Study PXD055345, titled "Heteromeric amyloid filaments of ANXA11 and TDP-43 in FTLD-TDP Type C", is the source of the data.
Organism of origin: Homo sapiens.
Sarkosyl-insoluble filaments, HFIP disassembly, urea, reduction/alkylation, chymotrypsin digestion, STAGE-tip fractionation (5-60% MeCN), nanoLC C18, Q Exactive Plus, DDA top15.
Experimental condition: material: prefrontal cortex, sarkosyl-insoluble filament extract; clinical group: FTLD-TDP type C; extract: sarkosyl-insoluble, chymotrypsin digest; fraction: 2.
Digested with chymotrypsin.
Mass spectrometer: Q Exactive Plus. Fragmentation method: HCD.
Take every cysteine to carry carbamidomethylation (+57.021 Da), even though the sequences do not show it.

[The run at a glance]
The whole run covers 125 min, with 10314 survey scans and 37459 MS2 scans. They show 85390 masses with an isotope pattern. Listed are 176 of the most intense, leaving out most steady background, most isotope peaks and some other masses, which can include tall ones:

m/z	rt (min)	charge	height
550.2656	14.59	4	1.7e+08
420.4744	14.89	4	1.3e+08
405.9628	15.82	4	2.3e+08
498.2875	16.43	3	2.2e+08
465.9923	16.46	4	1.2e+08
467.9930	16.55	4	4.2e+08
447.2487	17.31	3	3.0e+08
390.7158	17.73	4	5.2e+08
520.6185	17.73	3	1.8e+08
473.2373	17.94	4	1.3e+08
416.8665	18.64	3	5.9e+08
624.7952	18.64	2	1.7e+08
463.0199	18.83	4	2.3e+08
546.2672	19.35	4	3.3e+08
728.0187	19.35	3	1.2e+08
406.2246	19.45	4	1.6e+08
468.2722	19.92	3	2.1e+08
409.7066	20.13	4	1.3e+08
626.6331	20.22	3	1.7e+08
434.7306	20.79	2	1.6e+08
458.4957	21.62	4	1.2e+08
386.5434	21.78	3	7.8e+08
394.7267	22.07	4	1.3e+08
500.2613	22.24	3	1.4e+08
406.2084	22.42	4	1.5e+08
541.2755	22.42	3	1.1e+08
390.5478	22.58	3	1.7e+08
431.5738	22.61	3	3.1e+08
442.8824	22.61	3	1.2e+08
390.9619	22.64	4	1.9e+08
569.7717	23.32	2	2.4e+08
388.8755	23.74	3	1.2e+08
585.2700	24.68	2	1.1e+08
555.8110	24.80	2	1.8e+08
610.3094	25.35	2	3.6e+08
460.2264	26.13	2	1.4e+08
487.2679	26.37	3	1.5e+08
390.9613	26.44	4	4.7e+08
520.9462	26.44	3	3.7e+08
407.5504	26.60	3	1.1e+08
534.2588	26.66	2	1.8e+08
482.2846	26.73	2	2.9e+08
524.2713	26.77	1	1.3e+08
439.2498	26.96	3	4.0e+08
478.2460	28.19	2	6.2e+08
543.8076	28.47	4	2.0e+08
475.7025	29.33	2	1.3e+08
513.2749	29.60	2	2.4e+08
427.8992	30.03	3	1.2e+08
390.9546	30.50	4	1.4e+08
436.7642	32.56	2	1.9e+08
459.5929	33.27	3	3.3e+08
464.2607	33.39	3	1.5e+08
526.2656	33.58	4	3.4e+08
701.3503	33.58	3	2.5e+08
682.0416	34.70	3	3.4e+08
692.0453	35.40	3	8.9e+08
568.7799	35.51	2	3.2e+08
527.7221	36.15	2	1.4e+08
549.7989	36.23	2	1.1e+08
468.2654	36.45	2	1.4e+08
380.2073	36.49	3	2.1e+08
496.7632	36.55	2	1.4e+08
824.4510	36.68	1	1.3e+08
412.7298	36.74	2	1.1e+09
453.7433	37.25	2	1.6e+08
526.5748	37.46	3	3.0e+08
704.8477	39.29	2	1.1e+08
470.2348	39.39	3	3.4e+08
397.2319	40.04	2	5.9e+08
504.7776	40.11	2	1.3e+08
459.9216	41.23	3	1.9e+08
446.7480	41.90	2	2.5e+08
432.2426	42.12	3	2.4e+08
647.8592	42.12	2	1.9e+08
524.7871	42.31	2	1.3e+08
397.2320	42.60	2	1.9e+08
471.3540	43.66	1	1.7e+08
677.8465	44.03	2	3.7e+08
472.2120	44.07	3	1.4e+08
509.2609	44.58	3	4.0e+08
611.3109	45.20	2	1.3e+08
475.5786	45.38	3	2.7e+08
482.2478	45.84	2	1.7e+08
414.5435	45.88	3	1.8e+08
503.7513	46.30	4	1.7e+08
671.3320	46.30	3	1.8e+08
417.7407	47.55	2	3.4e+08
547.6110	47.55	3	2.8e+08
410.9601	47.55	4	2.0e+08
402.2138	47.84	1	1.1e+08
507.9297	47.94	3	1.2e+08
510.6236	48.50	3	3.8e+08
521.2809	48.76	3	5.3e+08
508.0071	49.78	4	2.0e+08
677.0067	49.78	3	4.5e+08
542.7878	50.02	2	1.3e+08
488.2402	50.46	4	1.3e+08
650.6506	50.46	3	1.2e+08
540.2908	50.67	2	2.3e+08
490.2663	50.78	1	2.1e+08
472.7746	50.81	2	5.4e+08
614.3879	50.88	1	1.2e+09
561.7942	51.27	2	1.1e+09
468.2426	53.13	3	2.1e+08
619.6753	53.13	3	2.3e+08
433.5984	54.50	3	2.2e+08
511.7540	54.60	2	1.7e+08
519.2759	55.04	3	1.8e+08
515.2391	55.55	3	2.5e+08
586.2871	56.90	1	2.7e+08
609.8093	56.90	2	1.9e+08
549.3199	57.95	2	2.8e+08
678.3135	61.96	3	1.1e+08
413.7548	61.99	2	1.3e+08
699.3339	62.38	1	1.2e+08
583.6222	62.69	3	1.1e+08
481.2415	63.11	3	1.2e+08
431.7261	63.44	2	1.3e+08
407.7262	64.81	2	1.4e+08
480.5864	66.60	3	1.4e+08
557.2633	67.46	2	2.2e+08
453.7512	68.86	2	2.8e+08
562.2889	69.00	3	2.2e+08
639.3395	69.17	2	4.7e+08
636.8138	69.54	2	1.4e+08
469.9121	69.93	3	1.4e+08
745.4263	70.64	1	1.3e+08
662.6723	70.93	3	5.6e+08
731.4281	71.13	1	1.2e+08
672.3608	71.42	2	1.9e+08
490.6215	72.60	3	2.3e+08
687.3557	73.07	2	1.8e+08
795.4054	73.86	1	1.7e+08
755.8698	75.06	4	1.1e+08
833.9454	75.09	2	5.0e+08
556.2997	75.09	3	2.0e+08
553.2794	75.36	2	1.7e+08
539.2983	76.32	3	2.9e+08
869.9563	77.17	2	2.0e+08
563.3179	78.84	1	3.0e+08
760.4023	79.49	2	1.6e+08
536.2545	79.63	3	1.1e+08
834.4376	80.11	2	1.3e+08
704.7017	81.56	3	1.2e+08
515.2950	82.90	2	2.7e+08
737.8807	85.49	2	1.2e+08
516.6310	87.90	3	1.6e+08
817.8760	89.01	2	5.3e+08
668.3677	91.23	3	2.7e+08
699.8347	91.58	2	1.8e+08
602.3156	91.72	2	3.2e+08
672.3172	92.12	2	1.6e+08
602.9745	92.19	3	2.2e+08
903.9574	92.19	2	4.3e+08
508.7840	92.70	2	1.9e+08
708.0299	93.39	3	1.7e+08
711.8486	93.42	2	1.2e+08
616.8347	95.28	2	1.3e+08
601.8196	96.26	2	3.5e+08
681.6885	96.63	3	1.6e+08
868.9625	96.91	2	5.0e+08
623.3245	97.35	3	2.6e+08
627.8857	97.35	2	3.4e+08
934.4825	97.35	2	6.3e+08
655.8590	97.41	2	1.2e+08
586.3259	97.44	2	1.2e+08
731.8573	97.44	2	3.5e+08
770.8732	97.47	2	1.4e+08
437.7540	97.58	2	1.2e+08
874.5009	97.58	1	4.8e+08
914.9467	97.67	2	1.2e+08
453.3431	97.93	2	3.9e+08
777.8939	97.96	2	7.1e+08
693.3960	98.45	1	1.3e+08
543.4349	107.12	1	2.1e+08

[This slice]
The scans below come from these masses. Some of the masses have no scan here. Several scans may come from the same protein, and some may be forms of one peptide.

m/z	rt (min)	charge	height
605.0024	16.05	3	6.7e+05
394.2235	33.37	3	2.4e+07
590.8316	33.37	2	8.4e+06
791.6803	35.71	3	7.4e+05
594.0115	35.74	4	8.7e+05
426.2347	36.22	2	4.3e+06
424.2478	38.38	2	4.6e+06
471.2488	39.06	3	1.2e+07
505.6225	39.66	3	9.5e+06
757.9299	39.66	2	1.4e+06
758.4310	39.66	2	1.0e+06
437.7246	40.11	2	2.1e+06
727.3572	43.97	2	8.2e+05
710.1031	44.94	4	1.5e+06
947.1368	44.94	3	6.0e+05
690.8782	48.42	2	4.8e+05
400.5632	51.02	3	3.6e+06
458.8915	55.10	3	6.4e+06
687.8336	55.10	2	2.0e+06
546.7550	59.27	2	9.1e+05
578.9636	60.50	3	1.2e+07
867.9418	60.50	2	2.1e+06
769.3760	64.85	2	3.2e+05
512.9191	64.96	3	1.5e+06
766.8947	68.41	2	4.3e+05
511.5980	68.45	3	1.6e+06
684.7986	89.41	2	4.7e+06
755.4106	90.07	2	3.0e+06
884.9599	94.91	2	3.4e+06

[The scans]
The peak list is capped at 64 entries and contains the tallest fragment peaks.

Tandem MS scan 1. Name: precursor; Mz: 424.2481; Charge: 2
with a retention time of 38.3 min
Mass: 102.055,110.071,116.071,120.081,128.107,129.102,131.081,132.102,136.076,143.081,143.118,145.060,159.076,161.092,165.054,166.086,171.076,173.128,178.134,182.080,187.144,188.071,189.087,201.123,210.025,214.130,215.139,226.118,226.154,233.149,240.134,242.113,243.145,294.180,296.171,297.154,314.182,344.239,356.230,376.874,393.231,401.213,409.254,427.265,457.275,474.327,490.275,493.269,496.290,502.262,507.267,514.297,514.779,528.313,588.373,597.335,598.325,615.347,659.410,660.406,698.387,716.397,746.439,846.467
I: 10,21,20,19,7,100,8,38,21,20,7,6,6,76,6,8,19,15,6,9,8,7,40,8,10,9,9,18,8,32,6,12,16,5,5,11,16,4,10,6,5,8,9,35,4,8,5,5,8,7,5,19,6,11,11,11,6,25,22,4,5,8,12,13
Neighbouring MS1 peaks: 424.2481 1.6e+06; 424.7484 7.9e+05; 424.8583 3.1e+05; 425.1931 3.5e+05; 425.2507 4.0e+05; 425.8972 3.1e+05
Plausible peptides:
1) TSANKITL [high, 99%]
Identified fragments: 132.102 (y1) | 161.092 (a2) | 171.076 (b2-H2O) | 189.087 (b2) | 215.139 (y2-H2O) | 233.149 (y2) | 242.113 (b3-H2O) | 314.182 (internal-ANK) | 356.230 (internal-NKI) | 401.213 (internal-SANK) | 427.265 (internal-ANKI) | 457.275 (internal-NKIT) | 474.327 (y4) | 502.262 (b5) | 588.373 (y5) | 597.335 (b6-H2O) | 598.325 (b6-NH3) | 615.347 (b6) | 659.410 (y6) | 698.387 (b7-H2O) | 716.397 (b7) | 746.439 (y7)

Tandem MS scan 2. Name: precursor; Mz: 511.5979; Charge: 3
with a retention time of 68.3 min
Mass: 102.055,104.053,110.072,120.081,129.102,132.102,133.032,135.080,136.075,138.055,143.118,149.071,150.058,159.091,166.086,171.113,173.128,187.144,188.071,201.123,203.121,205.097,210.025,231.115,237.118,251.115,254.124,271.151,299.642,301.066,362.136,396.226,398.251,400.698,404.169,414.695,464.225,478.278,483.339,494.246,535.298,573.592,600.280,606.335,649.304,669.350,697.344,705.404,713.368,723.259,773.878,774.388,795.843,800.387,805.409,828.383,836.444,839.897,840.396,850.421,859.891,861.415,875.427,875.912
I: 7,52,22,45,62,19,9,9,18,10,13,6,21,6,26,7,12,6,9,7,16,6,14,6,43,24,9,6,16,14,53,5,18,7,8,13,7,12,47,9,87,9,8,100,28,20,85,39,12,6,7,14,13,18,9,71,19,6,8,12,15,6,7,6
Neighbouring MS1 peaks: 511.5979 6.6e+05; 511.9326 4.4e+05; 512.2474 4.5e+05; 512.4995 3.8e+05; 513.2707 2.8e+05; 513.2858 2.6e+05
Plausible peptides:
1) CRSPPVMVAGGRVF [high, 99%]
Identified fragments: 104.053 (immonium M) | 120.081 (immonium F) | 143.118 (internal-VA-CO) | 166.086 (y1) | 171.113 (internal-VA) | 203.121 (internal-VM-CO) | 231.115 (internal-VM) | 251.115 (b4++) | 271.151 (internal-GGR) | 299.642 (b5++) | 404.169 (b3) | 414.695 (b7++) | 464.225 (b8++) | 478.278 (y4) | 535.298 (y5) | 606.335 (y6) | 669.350 (a6) | 697.344 (b6) | 705.404 (y7) | 800.387 (a7) | 828.383 (b7) | 836.444 (y8)

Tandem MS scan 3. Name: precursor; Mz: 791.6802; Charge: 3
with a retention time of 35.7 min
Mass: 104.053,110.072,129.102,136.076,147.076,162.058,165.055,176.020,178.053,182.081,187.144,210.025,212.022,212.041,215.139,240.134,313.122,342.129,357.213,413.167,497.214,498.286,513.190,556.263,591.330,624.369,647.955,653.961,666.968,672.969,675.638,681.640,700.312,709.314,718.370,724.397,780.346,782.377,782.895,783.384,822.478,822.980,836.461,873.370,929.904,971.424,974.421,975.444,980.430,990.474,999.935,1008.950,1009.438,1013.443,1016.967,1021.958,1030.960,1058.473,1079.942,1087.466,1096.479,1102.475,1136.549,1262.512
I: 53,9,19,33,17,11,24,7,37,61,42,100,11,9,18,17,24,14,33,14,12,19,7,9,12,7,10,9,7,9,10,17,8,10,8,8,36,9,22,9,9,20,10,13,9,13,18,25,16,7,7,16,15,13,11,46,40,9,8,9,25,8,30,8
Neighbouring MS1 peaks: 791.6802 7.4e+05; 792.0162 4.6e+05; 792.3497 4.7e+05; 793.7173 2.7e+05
Plausible peptides:
1) TLEKHGGICDCQTSRDTTMY [high, 99%]
Identified fragments: 104.053 (immonium M) | 110.072 (immonium H) | 136.076 (immonium Y) | 182.081 (y1) | 187.144 (a2) | 215.139 (b2) | 313.122 (y2) | 556.263 (b10++) | 591.330 (b5-H2O) | 700.312 (b12++) | 836.461 (b8) | 873.370 (y7) | 929.904 (b16++) | 971.424 (b17-H2O++) | 974.421 (y8) | 980.430 (b17++) | 1021.958 (b18-H2O++) | 1030.960 (b18++) | 1079.942 (y18++) | 1087.466 (b19-H2O++) | 1096.479 (b19++) | 1102.475 (y9) | 1262.512 (y10)

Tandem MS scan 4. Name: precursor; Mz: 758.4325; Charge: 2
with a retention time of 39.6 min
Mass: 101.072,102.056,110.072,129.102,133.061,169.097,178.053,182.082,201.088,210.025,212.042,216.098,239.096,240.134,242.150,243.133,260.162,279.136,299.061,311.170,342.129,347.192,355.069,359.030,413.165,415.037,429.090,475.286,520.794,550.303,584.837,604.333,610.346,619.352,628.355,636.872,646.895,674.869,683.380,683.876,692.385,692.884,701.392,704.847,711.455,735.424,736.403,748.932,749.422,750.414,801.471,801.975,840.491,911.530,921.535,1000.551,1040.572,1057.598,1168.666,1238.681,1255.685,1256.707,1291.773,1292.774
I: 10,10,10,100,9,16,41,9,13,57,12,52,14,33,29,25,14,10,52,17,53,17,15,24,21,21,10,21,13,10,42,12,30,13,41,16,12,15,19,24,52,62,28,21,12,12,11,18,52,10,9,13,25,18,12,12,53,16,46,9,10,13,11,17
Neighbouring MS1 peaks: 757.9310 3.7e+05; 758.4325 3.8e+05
Plausible peptides:
1) KLERLAEAEKSQL picked at isotope +1 [high, 99%]
Identified fragments: 101.072 (immonium Q) | 102.056 (immonium E) | 242.150 (y2-H2O) | 243.133 (y2-NH3) | 260.162 (y2) | 347.192 (y3) | 475.286 (y4) | 520.794 (b9++) | 584.837 (b10++) | 604.333 (y5) | 619.352 (b11-H2O++) | 628.355 (b11++) | 683.380 (b12-H2O++) | 683.876 (b12-NH3++) | 692.385 (b12++) | 692.884 (b12++ M+1) | 711.455 (b6) | 748.932 (p-H2O++) | 749.422 (p-NH3++) | 840.491 (b7) | 911.530 (b8) | 1040.572 (b9) | 1168.666 (b10) | 1238.681 (b11-NH3) | 1255.685 (b11)

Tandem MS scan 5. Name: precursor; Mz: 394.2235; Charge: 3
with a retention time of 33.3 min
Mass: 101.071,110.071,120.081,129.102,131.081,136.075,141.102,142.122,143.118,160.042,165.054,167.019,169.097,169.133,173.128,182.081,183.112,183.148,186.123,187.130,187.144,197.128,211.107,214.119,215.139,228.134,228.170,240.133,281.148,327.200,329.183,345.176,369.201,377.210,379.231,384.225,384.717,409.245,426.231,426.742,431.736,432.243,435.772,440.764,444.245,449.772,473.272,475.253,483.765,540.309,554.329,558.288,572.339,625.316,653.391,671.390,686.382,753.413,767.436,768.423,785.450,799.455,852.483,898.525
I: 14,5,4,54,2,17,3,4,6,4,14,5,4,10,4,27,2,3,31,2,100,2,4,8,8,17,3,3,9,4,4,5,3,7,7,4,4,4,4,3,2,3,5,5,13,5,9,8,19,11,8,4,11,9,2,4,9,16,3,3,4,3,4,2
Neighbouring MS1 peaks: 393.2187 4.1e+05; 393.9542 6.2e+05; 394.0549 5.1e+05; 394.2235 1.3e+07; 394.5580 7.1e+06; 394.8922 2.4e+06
Plausible peptides:
1) TLNVKSEKVY [high, 99%]
Identified fragments: 136.075 (immonium Y) | 182.081 (y1) | 186.123 (internal-NV-CO) | 187.144 (a2) | 197.128 (b2-H2O) | 214.119 (internal-NV) | 215.139 (b2) | 228.134 (internal-LN) | 228.170 (internal-VK) | 281.148 (y2) | 327.200 (internal-LNV) | 329.183 (b3) | 345.176 (internal-KSE) | 377.210 (y6++) | 409.245 (y3) | 426.742 (y7++) | 444.245 (internal-VKSE) | 473.272 (internal-KSEK) | 475.253 (y8-NH3++) | 483.765 (y8++) | 540.309 (y9++) | 625.316 (y5) | 753.413 (y6) | 852.483 (y7)

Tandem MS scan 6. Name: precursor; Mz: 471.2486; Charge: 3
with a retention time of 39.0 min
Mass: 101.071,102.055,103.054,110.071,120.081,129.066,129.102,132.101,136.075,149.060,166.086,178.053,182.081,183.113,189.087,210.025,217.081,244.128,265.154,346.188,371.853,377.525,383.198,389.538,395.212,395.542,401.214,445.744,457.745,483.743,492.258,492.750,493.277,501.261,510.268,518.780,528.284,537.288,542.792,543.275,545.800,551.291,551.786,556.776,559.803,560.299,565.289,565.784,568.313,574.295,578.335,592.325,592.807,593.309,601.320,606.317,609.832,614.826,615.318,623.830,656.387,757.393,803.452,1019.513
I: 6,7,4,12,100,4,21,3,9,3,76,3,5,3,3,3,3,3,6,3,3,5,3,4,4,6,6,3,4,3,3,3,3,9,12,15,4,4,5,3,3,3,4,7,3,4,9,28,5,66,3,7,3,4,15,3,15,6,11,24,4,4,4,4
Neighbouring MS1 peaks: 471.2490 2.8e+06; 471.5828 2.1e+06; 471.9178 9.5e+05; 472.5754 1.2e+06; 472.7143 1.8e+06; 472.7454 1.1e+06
Plausible peptides:
1) KDRQKFSEQVF [high, 99%]
Identified fragments: 101.071 (immonium Q) | 102.055 (immonium E) | 120.081 (immonium F) | 166.086 (y1) | 189.087 (internal-SE-CO) | 217.081 (internal-SE) | 244.128 (b2) | 265.154 (y2) | 383.198 (b3-NH3) | 445.744 (b7++) | 501.261 (b8-H2O++) | 510.268 (b8++) | 528.284 (b4) | 565.289 (b9-H2O++) | 565.784 (b9-NH3++) | 574.295 (b9++) | 614.826 (b10-H2O++) | 615.318 (b10-NH3++) | 623.830 (b10++) | 656.387 (b5) | 803.452 (b6) | 1019.513 (b8)

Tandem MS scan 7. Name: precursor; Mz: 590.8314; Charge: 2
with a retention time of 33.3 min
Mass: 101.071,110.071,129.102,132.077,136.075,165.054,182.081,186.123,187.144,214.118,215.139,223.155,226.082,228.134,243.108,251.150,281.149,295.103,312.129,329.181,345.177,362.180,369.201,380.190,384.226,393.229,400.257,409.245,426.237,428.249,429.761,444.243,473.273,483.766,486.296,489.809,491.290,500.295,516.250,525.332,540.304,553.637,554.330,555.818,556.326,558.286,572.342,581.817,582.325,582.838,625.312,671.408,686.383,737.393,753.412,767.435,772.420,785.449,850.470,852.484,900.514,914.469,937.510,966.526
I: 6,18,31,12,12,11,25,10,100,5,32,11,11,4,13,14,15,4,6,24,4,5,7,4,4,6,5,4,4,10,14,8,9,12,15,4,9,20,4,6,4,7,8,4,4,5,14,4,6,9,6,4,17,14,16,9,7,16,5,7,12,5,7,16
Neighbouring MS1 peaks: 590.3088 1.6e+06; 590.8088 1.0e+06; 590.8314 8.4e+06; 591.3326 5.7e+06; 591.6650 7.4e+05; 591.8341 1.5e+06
The same neutral mass as scan 5, in a different charge state and at about the same time. Recurring here: that scan's y1, y2, y3, y5, y6, y7, y8++ and y9++.
Plausible peptides:
1) TLNVKSEKVY [high, 99%]
Identified fragments: 136.075 (immonium Y) | 182.081 (y1) | 186.123 (internal-NV-CO) | 187.144 (a2) | 214.118 (internal-NV) | 215.139 (b2) | 228.134 (internal-LN) | 281.149 (y2) | 329.181 (b3) | 345.177 (internal-KSE) | 400.257 (a4) | 409.245 (y3) | 428.249 (b4) | 444.243 (internal-VKSE) | 473.273 (internal-KSEK) | 483.766 (y8++) | 491.290 (b9-H2O++) | 500.295 (b9++) | 540.304 (y9++) | 625.312 (y5) | 753.412 (y6) | 772.420 (b7) | 852.484 (y7) | 900.514 (b8) | 966.526 (y8)

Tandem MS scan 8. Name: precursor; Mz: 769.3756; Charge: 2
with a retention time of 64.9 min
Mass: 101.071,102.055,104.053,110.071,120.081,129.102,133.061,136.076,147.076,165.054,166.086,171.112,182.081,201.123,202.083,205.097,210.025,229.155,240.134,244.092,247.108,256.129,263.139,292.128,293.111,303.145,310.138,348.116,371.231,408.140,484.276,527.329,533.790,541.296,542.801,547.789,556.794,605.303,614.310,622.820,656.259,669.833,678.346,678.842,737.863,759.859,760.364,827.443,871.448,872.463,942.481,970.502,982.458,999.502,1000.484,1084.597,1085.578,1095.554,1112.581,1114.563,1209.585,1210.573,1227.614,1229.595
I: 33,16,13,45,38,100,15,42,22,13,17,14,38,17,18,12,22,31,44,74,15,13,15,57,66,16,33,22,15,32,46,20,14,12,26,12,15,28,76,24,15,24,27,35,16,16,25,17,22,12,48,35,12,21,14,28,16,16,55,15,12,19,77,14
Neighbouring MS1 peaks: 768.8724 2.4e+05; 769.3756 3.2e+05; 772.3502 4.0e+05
Plausible peptides:
1) EKIRWNDGLDQY picked at isotope +1 [high, 99%]
Identified fragments: 101.071 (immonium Q) | 102.055 (a1) | 136.076 (immonium Y) | 171.112 (internal-GL) | 182.081 (y1) | 240.134 (b2-H2O) | 244.092 (internal-DQ) | 292.128 (y2-H2O) | 293.111 (y2-NH3) | 310.138 (y2) | 371.231 (b3) | 408.140 (y3-NH3) | 527.329 (b4) | 547.789 (b9-H2O++) | 556.794 (b9++) | 605.303 (b10-H2O++) | 614.310 (b10++) | 669.833 (b11-NH3++) | 678.346 (b11++) | 678.842 (b11++ M+1) | 759.859 (p-H2O++) | 760.364 (p-NH3++) | 827.443 (b6) | 942.481 (b7) | 999.502 (b8) | 1095.554 (b9-NH3) | 1112.581 (b9) | 1209.585 (b10-H2O) | 1210.573 (b10-NH3) | 1227.614 (b10)

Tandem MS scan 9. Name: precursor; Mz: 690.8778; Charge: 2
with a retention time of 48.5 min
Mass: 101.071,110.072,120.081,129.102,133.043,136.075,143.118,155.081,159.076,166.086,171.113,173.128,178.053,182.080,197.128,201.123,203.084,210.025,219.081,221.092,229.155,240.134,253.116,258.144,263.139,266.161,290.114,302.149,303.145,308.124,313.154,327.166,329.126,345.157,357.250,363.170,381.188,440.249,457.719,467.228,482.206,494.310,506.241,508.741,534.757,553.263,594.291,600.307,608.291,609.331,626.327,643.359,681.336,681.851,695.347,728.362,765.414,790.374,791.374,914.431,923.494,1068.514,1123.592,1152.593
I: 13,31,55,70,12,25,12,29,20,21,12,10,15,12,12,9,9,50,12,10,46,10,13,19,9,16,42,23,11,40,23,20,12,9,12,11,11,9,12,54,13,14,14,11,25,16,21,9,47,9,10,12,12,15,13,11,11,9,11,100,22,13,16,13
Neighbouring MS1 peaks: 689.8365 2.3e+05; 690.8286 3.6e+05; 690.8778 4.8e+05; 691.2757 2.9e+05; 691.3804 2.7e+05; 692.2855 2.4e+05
Plausible peptides:
1) TGVSISQVN(+0.98)HKPL [fairly high, 95%]
Identified fragments: 101.071 (immonium Q) | 110.072 (immonium H) | 159.076 (b2) | 229.155 (y2) | 240.134 (b3-H2O) | 258.144 (b3) | 327.166 (b4-H2O) | 357.250 (y3) | 440.249 (b5-H2O) | 494.310 (y4) | 609.331 (y5) | 923.494 (y8) | 1123.592 (y10) | 1152.593 (b11)

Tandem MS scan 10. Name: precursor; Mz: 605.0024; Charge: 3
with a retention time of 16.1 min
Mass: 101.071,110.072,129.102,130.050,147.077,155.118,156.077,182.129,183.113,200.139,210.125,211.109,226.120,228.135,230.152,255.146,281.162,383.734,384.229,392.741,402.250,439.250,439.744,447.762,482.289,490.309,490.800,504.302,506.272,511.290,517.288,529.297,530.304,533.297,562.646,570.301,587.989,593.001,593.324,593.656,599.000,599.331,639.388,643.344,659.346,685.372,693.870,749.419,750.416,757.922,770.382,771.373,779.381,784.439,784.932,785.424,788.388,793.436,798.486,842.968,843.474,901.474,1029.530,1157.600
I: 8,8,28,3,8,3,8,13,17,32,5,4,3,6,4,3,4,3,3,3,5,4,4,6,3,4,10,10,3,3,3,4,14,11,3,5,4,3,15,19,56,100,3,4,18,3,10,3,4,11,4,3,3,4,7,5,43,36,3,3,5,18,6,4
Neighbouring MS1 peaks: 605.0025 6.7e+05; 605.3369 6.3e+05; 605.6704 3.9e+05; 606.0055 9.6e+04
Plausible peptides:
1) QVAKTKQQIEEQRVQ [high, 99%]
Identified fragments: 101.071 (a1) | 130.050 (y1-NH3) | 147.077 (y1) | 200.139 (a2) | 210.125 (b2-H2O) | 211.109 (b2-NH3) | 228.135 (b2) | 230.152 (internal-KT) | 281.162 (b3-H2O) | 383.734 (b7-H2O++) | 384.229 (b7-NH3++) | 392.741 (b7++) | 402.250 (y3) | 447.762 (b8-H2O++) | 504.302 (b9-H2O++) | 506.272 (y8-H2O++) | 511.290 (b5-NH3) | 529.297 (y13+++) | 530.304 (y4) | 570.301 (y9-H2O++) | 599.000 (p-H2O+++) | 599.331 (p-NH3+++) | 639.388 (b6-NH3) | 643.344 (y10++) | 659.346 (y5) | 693.870 (y11++) | 757.922 (y12++) | 770.382 (y6-H2O) | 771.373 (y6-NH3) | 784.439 (b13++) | 784.932 (y13-NH3++) | 788.388 (y6) | 793.436 (y13++) | 842.968 (y14++) | 843.474 (y14++ M+1) | 901.474 (y7) | 1029.530 (y8) | 1157.600 (y9)

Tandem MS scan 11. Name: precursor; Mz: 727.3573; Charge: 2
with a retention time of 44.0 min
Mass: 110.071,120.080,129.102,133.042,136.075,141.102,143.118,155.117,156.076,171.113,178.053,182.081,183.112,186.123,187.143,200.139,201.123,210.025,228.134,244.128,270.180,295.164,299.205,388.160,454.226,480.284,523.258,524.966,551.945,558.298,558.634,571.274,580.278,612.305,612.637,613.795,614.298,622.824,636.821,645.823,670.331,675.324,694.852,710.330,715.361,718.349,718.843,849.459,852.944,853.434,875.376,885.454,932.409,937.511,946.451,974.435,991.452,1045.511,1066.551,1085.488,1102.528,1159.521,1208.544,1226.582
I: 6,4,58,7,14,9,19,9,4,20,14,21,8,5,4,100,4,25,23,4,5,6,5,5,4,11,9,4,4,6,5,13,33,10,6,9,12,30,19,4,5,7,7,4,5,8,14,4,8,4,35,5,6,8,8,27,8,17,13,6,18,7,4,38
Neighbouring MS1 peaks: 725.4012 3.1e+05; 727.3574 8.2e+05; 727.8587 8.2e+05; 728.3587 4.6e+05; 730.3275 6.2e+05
Plausible peptides:
1) NICESRDVKGLY [high, 99%]
Identified fragments: 133.042 (immonium C(cam)) | 136.075 (immonium Y) | 143.118 (internal-GL-CO) | 171.113 (internal-GL) | 182.081 (y1) | 186.123 (internal-KG) | 200.139 (a2) | 228.134 (b2) | 295.164 (y2) | 299.205 (internal-KGL) | 388.160 (b3) | 480.284 (y4) | 571.274 (b10-H2O++) | 580.278 (b10++) | 613.795 (y10++) | 614.298 (y10++ M+1) | 636.821 (b11++) | 670.331 (y11++) | 718.349 (p-H2O++) | 718.843 (p-NH3++) | 937.511 (y8) | 974.435 (b8) | 1066.551 (y9) | 1102.528 (b9) | 1226.582 (y10)

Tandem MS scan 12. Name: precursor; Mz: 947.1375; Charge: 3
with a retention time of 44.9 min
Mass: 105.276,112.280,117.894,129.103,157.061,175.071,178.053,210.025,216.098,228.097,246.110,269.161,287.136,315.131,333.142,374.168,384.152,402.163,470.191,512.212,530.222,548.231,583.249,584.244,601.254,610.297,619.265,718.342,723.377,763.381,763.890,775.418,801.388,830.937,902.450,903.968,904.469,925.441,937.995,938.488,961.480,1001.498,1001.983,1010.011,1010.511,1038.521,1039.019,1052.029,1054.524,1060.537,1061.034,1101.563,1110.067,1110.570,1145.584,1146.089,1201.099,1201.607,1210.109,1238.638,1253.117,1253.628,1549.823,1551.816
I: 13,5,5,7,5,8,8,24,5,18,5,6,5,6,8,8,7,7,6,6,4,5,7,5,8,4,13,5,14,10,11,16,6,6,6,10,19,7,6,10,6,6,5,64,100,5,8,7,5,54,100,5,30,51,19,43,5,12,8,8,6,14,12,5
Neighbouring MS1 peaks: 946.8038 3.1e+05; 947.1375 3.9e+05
Plausible peptides:
1) SSASSQAVTPDEQPTLGKKSDISRNAY picked at isotope +2 [high, 99%]
Identified fragments: 157.061 (b2-H2O) | 175.071 (b2) | 216.098 (internal-SQ) | 228.097 (b3-H2O) | 246.110 (b3) | 287.136 (internal-SQA) | 315.131 (b4-H2O) | 333.142 (b4) | 374.168 (internal-ASSQ) | 402.163 (b5-H2O) | 530.222 (b6-H2O) | 548.231 (b6) | 601.254 (b7-H2O) | 610.297 (y5) | 619.265 (b7) | 718.342 (b8) | 723.377 (y6) | 775.418 (y14++) | 801.388 (b9-H2O) | 830.937 (y15-NH3++) | 903.968 (y16++) | 904.469 (y16++ M+1) | 925.441 (y8) | 961.480 (y17++) | 1001.498 (y18-NH3++) | 1010.011 (y18++) | 1010.511 (y18++ M+1) | 1052.029 (y19-NH3++) | 1060.537 (y19++) | 1061.034 (y19++ M+1) | 1101.563 (y20-NH3++) | 1110.067 (y20++) | 1110.570 (y20++ M+1) | 1145.584 (y21++) | 1146.089 (y21++ M+1) | 1201.099 (y22-NH3++) | 1201.607 (y22-NH3++ M+1) | 1238.638 (y11) | 1253.117 (y23++) | 1253.628 (y23++ M+1) | 1549.823 (y14)

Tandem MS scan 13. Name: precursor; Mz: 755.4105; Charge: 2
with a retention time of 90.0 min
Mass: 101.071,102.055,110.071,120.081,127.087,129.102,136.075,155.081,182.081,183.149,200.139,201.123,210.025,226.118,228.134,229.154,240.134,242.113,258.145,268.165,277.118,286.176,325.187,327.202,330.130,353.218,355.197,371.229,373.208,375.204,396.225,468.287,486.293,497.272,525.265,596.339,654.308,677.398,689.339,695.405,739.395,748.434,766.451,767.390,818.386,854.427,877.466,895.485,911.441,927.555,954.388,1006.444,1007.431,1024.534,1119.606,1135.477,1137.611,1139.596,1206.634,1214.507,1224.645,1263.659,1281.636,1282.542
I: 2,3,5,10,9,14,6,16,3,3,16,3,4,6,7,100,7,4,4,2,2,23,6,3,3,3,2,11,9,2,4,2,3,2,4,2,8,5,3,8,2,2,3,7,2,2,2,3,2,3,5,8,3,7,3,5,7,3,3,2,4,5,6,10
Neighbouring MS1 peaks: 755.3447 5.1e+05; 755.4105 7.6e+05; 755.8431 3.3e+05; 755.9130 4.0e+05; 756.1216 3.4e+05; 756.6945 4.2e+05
Plausible peptides:
1) EKLPQVAEEISGPL [high, 99%]
Identified fragments: 101.071 (immonium Q) | 102.055 (a1) | 127.087 (internal-GP-CO) | 155.081 (internal-GP) | 200.139 (internal-QV-CO) | 201.123 (internal-IS) | 226.118 (internal-PQ) | 228.134 (internal-QV) | 229.154 (y2) | 240.134 (b2-H2O) | 242.113 (internal-SGP) | 258.145 (b2) | 268.165 (y3-H2O) | 286.176 (y3) | 325.187 (internal-PQV) | 330.130 (internal-AEE) | 353.218 (b3-H2O) | 355.197 (y4-H2O) | 371.229 (b3) | 373.208 (y4) | 396.225 (internal-PQVA) | 468.287 (b4) | 486.293 (y5) | 525.265 (internal-PQVAE) | 596.339 (b5) | 654.308 (internal-PQVAEE) | 677.398 (b6-H2O) | 695.405 (b6) | 748.434 (b7-H2O) | 766.451 (b7) | 895.485 (b8) | 1024.534 (b9) | 1119.606 (b10-H2O) | 1137.611 (b10) | 1139.596 (y11) | 1206.634 (b11-H2O) | 1224.645 (b11) | 1263.659 (b12-H2O)

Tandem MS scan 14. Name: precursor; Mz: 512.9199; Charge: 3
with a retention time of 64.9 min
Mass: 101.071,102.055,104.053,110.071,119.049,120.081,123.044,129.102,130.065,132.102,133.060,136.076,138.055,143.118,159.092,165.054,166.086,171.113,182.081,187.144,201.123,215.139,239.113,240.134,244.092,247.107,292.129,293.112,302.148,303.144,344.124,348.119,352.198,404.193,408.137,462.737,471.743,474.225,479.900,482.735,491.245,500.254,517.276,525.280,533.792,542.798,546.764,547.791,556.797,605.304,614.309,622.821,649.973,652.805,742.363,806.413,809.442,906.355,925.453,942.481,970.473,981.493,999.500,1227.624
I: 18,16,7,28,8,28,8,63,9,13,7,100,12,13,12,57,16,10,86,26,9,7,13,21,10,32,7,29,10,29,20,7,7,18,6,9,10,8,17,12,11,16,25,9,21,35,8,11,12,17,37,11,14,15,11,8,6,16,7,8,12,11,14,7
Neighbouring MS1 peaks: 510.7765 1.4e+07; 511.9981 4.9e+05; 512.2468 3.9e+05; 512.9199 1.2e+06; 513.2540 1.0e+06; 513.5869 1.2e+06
Plausible peptides:
1) EKIRWNDGLDQY [fairly high, 90%]
Identified fragments: 101.071 (immonium Q) | 102.055 (a1) | 136.076 (immonium Y) | 159.092 (immonium W) | 182.081 (y1) | 240.134 (b2-H2O) | 292.129 (y2-H2O) | 293.112 (y2-NH3) | 408.137 (y3-NH3) | 462.737 (b7-H2O++) | 471.743 (b7++) | 491.245 (b8-H2O++) | 500.254 (b8++) | 547.791 (b9-H2O++) | 556.797 (b9++) | 605.304 (b10-H2O++) | 614.309 (b10++) | 809.442 (b6-H2O) | 925.453 (b7-NH3) | 942.481 (b7) | 981.493 (b8-H2O) | 999.500 (b8)

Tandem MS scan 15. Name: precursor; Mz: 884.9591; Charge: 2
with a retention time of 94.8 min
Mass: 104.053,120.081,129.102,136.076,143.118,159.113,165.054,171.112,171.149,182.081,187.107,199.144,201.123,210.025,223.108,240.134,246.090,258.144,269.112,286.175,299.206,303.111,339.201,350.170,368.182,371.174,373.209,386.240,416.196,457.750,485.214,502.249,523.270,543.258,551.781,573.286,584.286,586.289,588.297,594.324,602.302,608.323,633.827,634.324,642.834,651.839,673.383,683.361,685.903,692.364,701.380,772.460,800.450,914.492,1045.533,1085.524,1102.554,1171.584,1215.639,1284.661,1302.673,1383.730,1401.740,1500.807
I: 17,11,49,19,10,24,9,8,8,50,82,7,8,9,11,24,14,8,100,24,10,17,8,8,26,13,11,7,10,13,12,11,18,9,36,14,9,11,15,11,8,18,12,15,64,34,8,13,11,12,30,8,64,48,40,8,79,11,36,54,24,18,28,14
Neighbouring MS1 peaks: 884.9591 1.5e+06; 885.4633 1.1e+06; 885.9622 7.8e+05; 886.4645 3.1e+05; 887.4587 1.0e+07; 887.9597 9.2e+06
Plausible peptides:
1) KVASSDLVNMGISVVSY [high, 99%]
Identified fragments: 104.053 (immonium M) | 136.076 (immonium Y) | 143.118 (internal-VA-CO) | 159.113 (internal-SV-CO) | 171.112 (internal-VA) | 171.149 (internal-VV-CO) | 182.081 (y1) | 187.107 (internal-SV) | 199.144 (internal-VV) | 201.123 (internal-IS) | 240.134 (internal-VAS-H2O) | 246.090 (internal-NM) | 258.144 (internal-VAS) | 269.112 (y2) | 286.175 (internal-SVV) | 299.206 (b3) | 303.111 (internal-NMG) | 350.170 (y3-H2O) | 368.182 (y3) | 373.209 (internal-SVVS) | 386.240 (b4) | 416.196 (internal-NMGI) | 457.750 (b9++) | 523.270 (b10++) | 551.781 (b11++) | 588.297 (b6) | 608.323 (b12++) | 642.834 (b13-H2O++) | 651.839 (b13++) | 673.383 (a7) | 692.364 (b14-H2O++) | 701.380 (b7) | 772.460 (a8) | 800.450 (b8) | 914.492 (b9) | 1045.533 (b10) | 1085.524 (b11-NH3) | 1102.554 (b11) | 1215.639 (b12) | 1284.661 (b13-H2O) | 1302.673 (b13) | 1383.730 (b14-H2O) | 1401.740 (b14) | 1500.807 (b15)

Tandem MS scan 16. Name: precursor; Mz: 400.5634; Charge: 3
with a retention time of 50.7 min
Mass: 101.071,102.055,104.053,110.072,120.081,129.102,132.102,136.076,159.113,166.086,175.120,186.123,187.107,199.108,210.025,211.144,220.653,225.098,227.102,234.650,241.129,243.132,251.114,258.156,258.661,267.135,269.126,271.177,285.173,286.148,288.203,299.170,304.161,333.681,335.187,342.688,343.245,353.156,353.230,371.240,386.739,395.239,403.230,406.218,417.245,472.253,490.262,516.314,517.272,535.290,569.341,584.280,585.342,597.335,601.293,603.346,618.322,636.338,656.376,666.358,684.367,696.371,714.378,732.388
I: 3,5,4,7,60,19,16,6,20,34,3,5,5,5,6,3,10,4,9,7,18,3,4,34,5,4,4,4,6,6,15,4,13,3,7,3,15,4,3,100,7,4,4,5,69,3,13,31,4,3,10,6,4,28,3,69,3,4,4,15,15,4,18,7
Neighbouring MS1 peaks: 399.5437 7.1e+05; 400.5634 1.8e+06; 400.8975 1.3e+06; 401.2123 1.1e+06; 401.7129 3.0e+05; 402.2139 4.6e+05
Plausible peptides:
1) TRLPESVERL [high, 99%]
Identified fragments: 102.055 (immonium E) | 132.102 (y1) | 159.113 (internal-SV-CO) | 186.123 (b3++) | 187.107 (internal-SV) | 199.108 (internal-PE-CO) | 211.144 (internal-LP) | 227.102 (internal-PE) | 234.650 (b4++) | 241.129 (b2-NH3) | 258.156 (b2) | 258.661 (y4++) | 271.177 (y2-NH3) | 286.148 (internal-ER) | 288.203 (y2) | 299.170 (b5++) | 333.681 (b6-H2O++) | 342.688 (b6++) | 343.245 (a3) | 353.230 (b3-H2O) | 371.240 (b3) | 406.218 (y7-H2O++) | 417.245 (y3) | 472.253 (internal-SVER) | 516.314 (y4) | 569.341 (a5) | 597.335 (b5) | 603.346 (y5) | 656.376 (a6) | 666.358 (b6-H2O) | 684.367 (b6) | 714.378 (y6-H2O) | 732.388 (y6)

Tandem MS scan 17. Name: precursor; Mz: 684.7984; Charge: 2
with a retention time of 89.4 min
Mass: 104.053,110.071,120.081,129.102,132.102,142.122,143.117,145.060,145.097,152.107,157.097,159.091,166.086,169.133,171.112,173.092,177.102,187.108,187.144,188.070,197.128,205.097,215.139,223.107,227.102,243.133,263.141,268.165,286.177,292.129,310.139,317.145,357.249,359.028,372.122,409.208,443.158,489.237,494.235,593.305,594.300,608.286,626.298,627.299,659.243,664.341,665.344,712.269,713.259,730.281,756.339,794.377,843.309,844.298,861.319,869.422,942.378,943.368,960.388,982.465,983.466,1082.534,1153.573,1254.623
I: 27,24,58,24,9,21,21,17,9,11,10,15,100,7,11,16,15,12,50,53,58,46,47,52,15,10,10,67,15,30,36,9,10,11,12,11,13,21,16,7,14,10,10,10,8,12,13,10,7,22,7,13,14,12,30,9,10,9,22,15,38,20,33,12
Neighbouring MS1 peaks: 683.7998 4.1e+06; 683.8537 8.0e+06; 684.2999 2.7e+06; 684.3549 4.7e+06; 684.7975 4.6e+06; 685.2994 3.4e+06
Plausible peptides:
1) TCGPNEAMVVSGF [high, 99%]
Identified fragments: 104.053 (immonium M) | 120.081 (immonium F) | 166.086 (y1) | 205.097 (y2-H2O) | 223.107 (y2) | 292.129 (y3-H2O) | 310.139 (y3) | 409.208 (y4) | 659.243 (b6) | 712.269 (b7-H2O) | 713.259 (b7-NH3) | 730.281 (b7) | 843.309 (b8-H2O) | 844.298 (b8-NH3) | 861.319 (b8) | 942.378 (b9-H2O) | 943.368 (b9-NH3) | 960.388 (b9)
Probably mixed in: LTAVNLEHPEML (2+, m/z 683.85): 132.102 (y1) | 215.139 (b2) | 263.141 (y2) | 286.177 (b3) | 489.237 (y4) | 626.298 (y5) | 982.465 (y8)

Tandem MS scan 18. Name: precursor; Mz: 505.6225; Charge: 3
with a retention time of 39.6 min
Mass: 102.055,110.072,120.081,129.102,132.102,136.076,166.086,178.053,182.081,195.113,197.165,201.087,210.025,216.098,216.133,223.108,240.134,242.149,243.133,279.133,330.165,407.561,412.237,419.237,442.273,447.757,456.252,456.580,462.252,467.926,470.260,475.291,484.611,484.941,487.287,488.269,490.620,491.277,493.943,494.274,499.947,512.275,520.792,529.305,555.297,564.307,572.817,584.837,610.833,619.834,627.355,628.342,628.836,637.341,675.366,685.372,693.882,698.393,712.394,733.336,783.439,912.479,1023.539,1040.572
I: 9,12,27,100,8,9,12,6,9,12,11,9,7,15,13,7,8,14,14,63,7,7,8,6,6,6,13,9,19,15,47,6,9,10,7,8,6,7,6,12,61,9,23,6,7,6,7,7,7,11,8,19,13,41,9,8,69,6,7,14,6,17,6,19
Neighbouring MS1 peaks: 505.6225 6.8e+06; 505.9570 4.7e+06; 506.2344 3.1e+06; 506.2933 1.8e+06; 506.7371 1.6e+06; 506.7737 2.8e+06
Plausible peptides:
1) KLERLAEAEKSQL [high, 99%]
Identified fragments: 102.055 (immonium E) | 132.102 (y1) | 242.149 (y2-H2O) | 243.133 (y2-NH3) | 330.165 (y3-NH3) | 412.237 (b7-NH3++) | 447.757 (b8-NH3++) | 475.291 (y4) | 499.947 (p-NH3+++) | 512.275 (b9-NH3++) | 520.792 (b9++) | 564.307 (y10-NH3++) | 572.817 (y10++) | 584.837 (b10++) | 619.834 (b11-NH3++) | 637.341 (y11++) | 675.366 (y6) | 685.372 (y12-NH3++) | 693.882 (y12++) | 1023.539 (b9-NH3) | 1040.572 (b9)

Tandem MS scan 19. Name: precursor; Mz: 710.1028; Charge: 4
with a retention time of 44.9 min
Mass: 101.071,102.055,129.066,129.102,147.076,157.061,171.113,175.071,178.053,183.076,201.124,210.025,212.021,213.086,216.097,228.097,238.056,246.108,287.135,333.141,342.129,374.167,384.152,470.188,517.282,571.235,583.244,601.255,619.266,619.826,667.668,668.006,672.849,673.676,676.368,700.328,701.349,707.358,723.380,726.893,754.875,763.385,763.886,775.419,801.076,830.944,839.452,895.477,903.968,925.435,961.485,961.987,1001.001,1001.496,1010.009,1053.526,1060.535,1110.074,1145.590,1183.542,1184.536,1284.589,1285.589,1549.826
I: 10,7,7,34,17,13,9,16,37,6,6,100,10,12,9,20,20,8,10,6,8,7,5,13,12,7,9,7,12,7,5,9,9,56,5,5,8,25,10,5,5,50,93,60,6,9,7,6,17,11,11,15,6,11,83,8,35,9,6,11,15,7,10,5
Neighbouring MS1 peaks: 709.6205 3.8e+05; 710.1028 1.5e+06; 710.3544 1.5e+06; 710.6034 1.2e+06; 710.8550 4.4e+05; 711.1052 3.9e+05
Plausible peptides:
1) SSASSQAVTPDEQPTLGKKSDISRNAY [high, 99%]
Identified fragments: 101.071 (immonium Q) | 102.055 (immonium E) | 147.076 (a2) | 157.061 (b2-H2O) | 171.113 (internal-AV) | 175.071 (b2) | 201.124 (internal-VT) | 213.086 (internal-PD) | 216.097 (internal-SQ) | 228.097 (b3-H2O) | 246.108 (b3) | 287.135 (internal-SQA) | 333.141 (b4) | 342.129 (internal-PDE) | 374.167 (internal-ASSQ) | 470.188 (internal-PDEQ) | 517.282 (y14+++) | 601.255 (b7-H2O) | 619.266 (b7) | 619.826 (y11++) | 673.676 (y18+++) | 676.368 (y12++) | 700.328 (b8-H2O) | 707.358 (y19+++) | 723.380 (y6) | 726.893 (y13++) | 775.419 (y14++) | 830.944 (y15-NH3++) | 839.452 (y15++) | 903.968 (y16++) | 925.435 (y8) | 961.485 (y17++) | 961.987 (y17++ M+1) | 1001.001 (y18-H2O++) | 1001.496 (y18-NH3++) | 1010.009 (y18++) | 1053.526 (y9) | 1060.535 (y19++) | 1110.074 (y20++) | 1145.590 (y21++) | 1549.826 (y14)

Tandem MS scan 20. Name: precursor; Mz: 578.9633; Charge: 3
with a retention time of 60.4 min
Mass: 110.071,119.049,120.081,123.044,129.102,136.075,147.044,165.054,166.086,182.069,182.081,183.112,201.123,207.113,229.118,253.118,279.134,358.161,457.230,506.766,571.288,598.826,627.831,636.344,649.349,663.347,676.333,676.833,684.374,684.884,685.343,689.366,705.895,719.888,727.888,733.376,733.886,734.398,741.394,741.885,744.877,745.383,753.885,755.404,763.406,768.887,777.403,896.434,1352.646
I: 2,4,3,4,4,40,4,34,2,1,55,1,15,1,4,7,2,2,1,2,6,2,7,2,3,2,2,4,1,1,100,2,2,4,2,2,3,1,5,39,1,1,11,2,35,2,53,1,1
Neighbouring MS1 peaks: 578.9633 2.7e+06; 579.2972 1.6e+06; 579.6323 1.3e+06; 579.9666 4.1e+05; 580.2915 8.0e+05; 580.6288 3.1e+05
Plausible peptides:
1) DIEVNTRRAQADLAY [high, 99%]
Identified fragments: 136.075 (immonium Y) | 182.081 (y1) | 201.123 (a2) | 229.118 (b2) | 253.118 (y2) | 358.161 (b3) | 457.230 (b4) | 627.831 (b11++) | 676.333 (b12-H2O++) | 676.833 (b12-NH3++) | 685.343 (b12++) | 689.366 (y12++) | 733.376 (b13-NH3++) | 741.885 (b13++) | 744.877 (y13-H2O++) | 745.383 (y13-H2O++ M+1) | 753.885 (y13++) | 768.887 (b14-NH3++) | 777.403 (b14++) | 1352.646 (b12-NH3)

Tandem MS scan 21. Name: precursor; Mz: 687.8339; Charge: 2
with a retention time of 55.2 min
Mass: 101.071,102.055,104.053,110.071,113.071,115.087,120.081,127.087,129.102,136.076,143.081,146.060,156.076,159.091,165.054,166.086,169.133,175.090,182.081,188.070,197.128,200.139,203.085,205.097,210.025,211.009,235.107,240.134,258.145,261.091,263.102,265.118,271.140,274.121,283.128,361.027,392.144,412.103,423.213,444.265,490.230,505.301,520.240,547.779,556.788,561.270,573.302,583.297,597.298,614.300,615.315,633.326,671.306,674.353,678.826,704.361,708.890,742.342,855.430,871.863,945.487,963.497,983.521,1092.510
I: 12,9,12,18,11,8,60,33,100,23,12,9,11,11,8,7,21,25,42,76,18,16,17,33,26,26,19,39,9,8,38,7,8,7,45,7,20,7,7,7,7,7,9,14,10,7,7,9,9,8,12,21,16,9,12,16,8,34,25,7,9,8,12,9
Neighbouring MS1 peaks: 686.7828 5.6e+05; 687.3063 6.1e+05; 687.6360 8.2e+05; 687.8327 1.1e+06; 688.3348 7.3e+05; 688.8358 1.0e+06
Plausible peptides:
1) FDEKIAKMETY [high, 99%]
Identified fragments: 102.055 (immonium E) | 104.053 (immonium M) | 120.081 (immonium F) | 136.076 (immonium Y) | 182.081 (y1) | 200.139 (internal-AK) | 235.107 (a2) | 240.134 (internal-EK-H2O) | 258.145 (internal-EK) | 261.091 (internal-ME) | 263.102 (b2) | 265.118 (y2-H2O) | 283.128 (y2) | 392.144 (b3) | 444.265 (internal-IAKM) | 490.230 (internal-KMET) | 520.240 (b4) | 547.779 (y9-H2O++) | 556.788 (y9++) | 597.298 (b10++) | 614.300 (y10++) | 615.315 (b5-H2O) | 633.326 (b5) | 671.306 (y5) | 678.826 (p-H2O++) | 704.361 (b6) | 742.342 (y6) | 855.430 (y7) | 945.487 (b8-H2O) | 963.497 (b8) | 983.521 (y8)

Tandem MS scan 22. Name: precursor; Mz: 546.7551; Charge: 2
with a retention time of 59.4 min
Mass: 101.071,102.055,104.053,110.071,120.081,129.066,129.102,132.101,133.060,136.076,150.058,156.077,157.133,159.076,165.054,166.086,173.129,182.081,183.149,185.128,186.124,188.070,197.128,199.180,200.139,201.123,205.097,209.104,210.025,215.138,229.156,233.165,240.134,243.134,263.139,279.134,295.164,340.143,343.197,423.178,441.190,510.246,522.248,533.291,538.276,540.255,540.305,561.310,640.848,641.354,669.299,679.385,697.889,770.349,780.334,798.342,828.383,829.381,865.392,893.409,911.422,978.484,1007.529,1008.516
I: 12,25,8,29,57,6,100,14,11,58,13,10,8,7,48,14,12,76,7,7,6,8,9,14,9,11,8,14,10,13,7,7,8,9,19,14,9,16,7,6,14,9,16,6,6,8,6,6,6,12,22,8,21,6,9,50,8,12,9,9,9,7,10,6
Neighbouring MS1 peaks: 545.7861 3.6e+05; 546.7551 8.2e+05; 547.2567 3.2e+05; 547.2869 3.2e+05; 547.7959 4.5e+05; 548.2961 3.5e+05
Plausible peptides:
1) AHMTVEEIY [high, 99%]
Identified fragments: 102.055 (immonium E) | 104.053 (immonium M) | 110.071 (immonium H) | 136.076 (immonium Y) | 182.081 (y1) | 209.104 (b2) | 295.164 (y2) | 340.143 (b3) | 423.178 (b4-H2O) | 441.190 (b4) | 522.248 (b5-H2O) | 540.255 (b5) | 669.299 (b6) | 770.349 (a7) | 780.334 (b7-H2O) | 798.342 (b7) | 893.409 (b8-H2O) | 911.422 (b8)

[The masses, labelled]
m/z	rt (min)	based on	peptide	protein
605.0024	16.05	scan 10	QVAKTKQQIEEQRVQ	FLOT1
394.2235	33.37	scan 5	TLNVKSEKVY	FLOT1
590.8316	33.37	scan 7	TLNVKSEKVY	FLOT1
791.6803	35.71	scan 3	TLEKHGGICDCQTSRDTTMY	PMPCA
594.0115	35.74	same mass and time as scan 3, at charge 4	TLEKHGGICDCQTSRDTTMY	PMPCA
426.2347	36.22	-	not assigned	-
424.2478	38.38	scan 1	TSANKITL	FLOT1
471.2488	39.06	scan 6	KDRQKFSEQVF	FLOT1
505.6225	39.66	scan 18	KLERLAEAEKSQL	FLOT1
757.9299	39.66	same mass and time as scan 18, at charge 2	KLERLAEAEKSQL	FLOT1
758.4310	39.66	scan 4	KLERLAEAEKSQL picked at isotope +1	FLOT1
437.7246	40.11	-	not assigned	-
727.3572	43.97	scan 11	NICESRDVKGLY	PAPSS2
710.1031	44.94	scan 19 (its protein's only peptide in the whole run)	SSASSQAVTPDEQPTLGKKSDISRNAY	ERMN (rests on one peptide)
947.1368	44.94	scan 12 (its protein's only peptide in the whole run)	SSASSQAVTPDEQPTLGKKSDISRNAY picked at isotope +2	ERMN (rests on one peptide)
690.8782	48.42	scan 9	TGVSISQVN(+0.98)HKPL	FLOT1
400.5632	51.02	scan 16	TRLPESVERL	FLOT1
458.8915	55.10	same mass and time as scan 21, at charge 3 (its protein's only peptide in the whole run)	FDEKIAKMETY	BDH1 (rests on one peptide)
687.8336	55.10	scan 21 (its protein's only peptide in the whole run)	FDEKIAKMETY	BDH1 (rests on one peptide)
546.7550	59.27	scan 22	AHMTVEEIY	FLOT1
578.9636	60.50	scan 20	DIEVNTRRAQADLAY	FLOT1
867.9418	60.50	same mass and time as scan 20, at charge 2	DIEVNTRRAQADLAY	FLOT1
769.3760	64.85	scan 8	EKIRWNDGLDQY picked at isotope +1	PAPSS2
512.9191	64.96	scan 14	EKIRWNDGLDQY	PAPSS2
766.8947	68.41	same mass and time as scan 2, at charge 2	CRSPPVMVAGGRVF	FLOT1
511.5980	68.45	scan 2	CRSPPVMVAGGRVF	FLOT1
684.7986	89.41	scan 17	TCGPNEAMVVSGF	FLOT1
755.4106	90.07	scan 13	EKLPQVAEEISGPL	FLOT1
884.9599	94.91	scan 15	KVASSDLVNMGISVVSY	FLOT1

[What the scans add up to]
- Scans 1, 2, 4, 5, 6, 7, 9, 10, 13, 15, 16, 17, 18, 20 and 22: 13 peptides of Flotillin-1 (FLOT1, O75955). These scans cover residues 4-30, 47-56, 113-149, 224-238, 241-255, 293-305, 359-380 and 402-424 of its 427 residues.
- Scans 8, 11 and 14: 2 peptides of Bifunctional 3'-phosphoadenosine 5'-phosphosulfate synthase 2 (PAPSS2, O95340). These scans cover residues 153-164 and 375-386 of its 614 residues.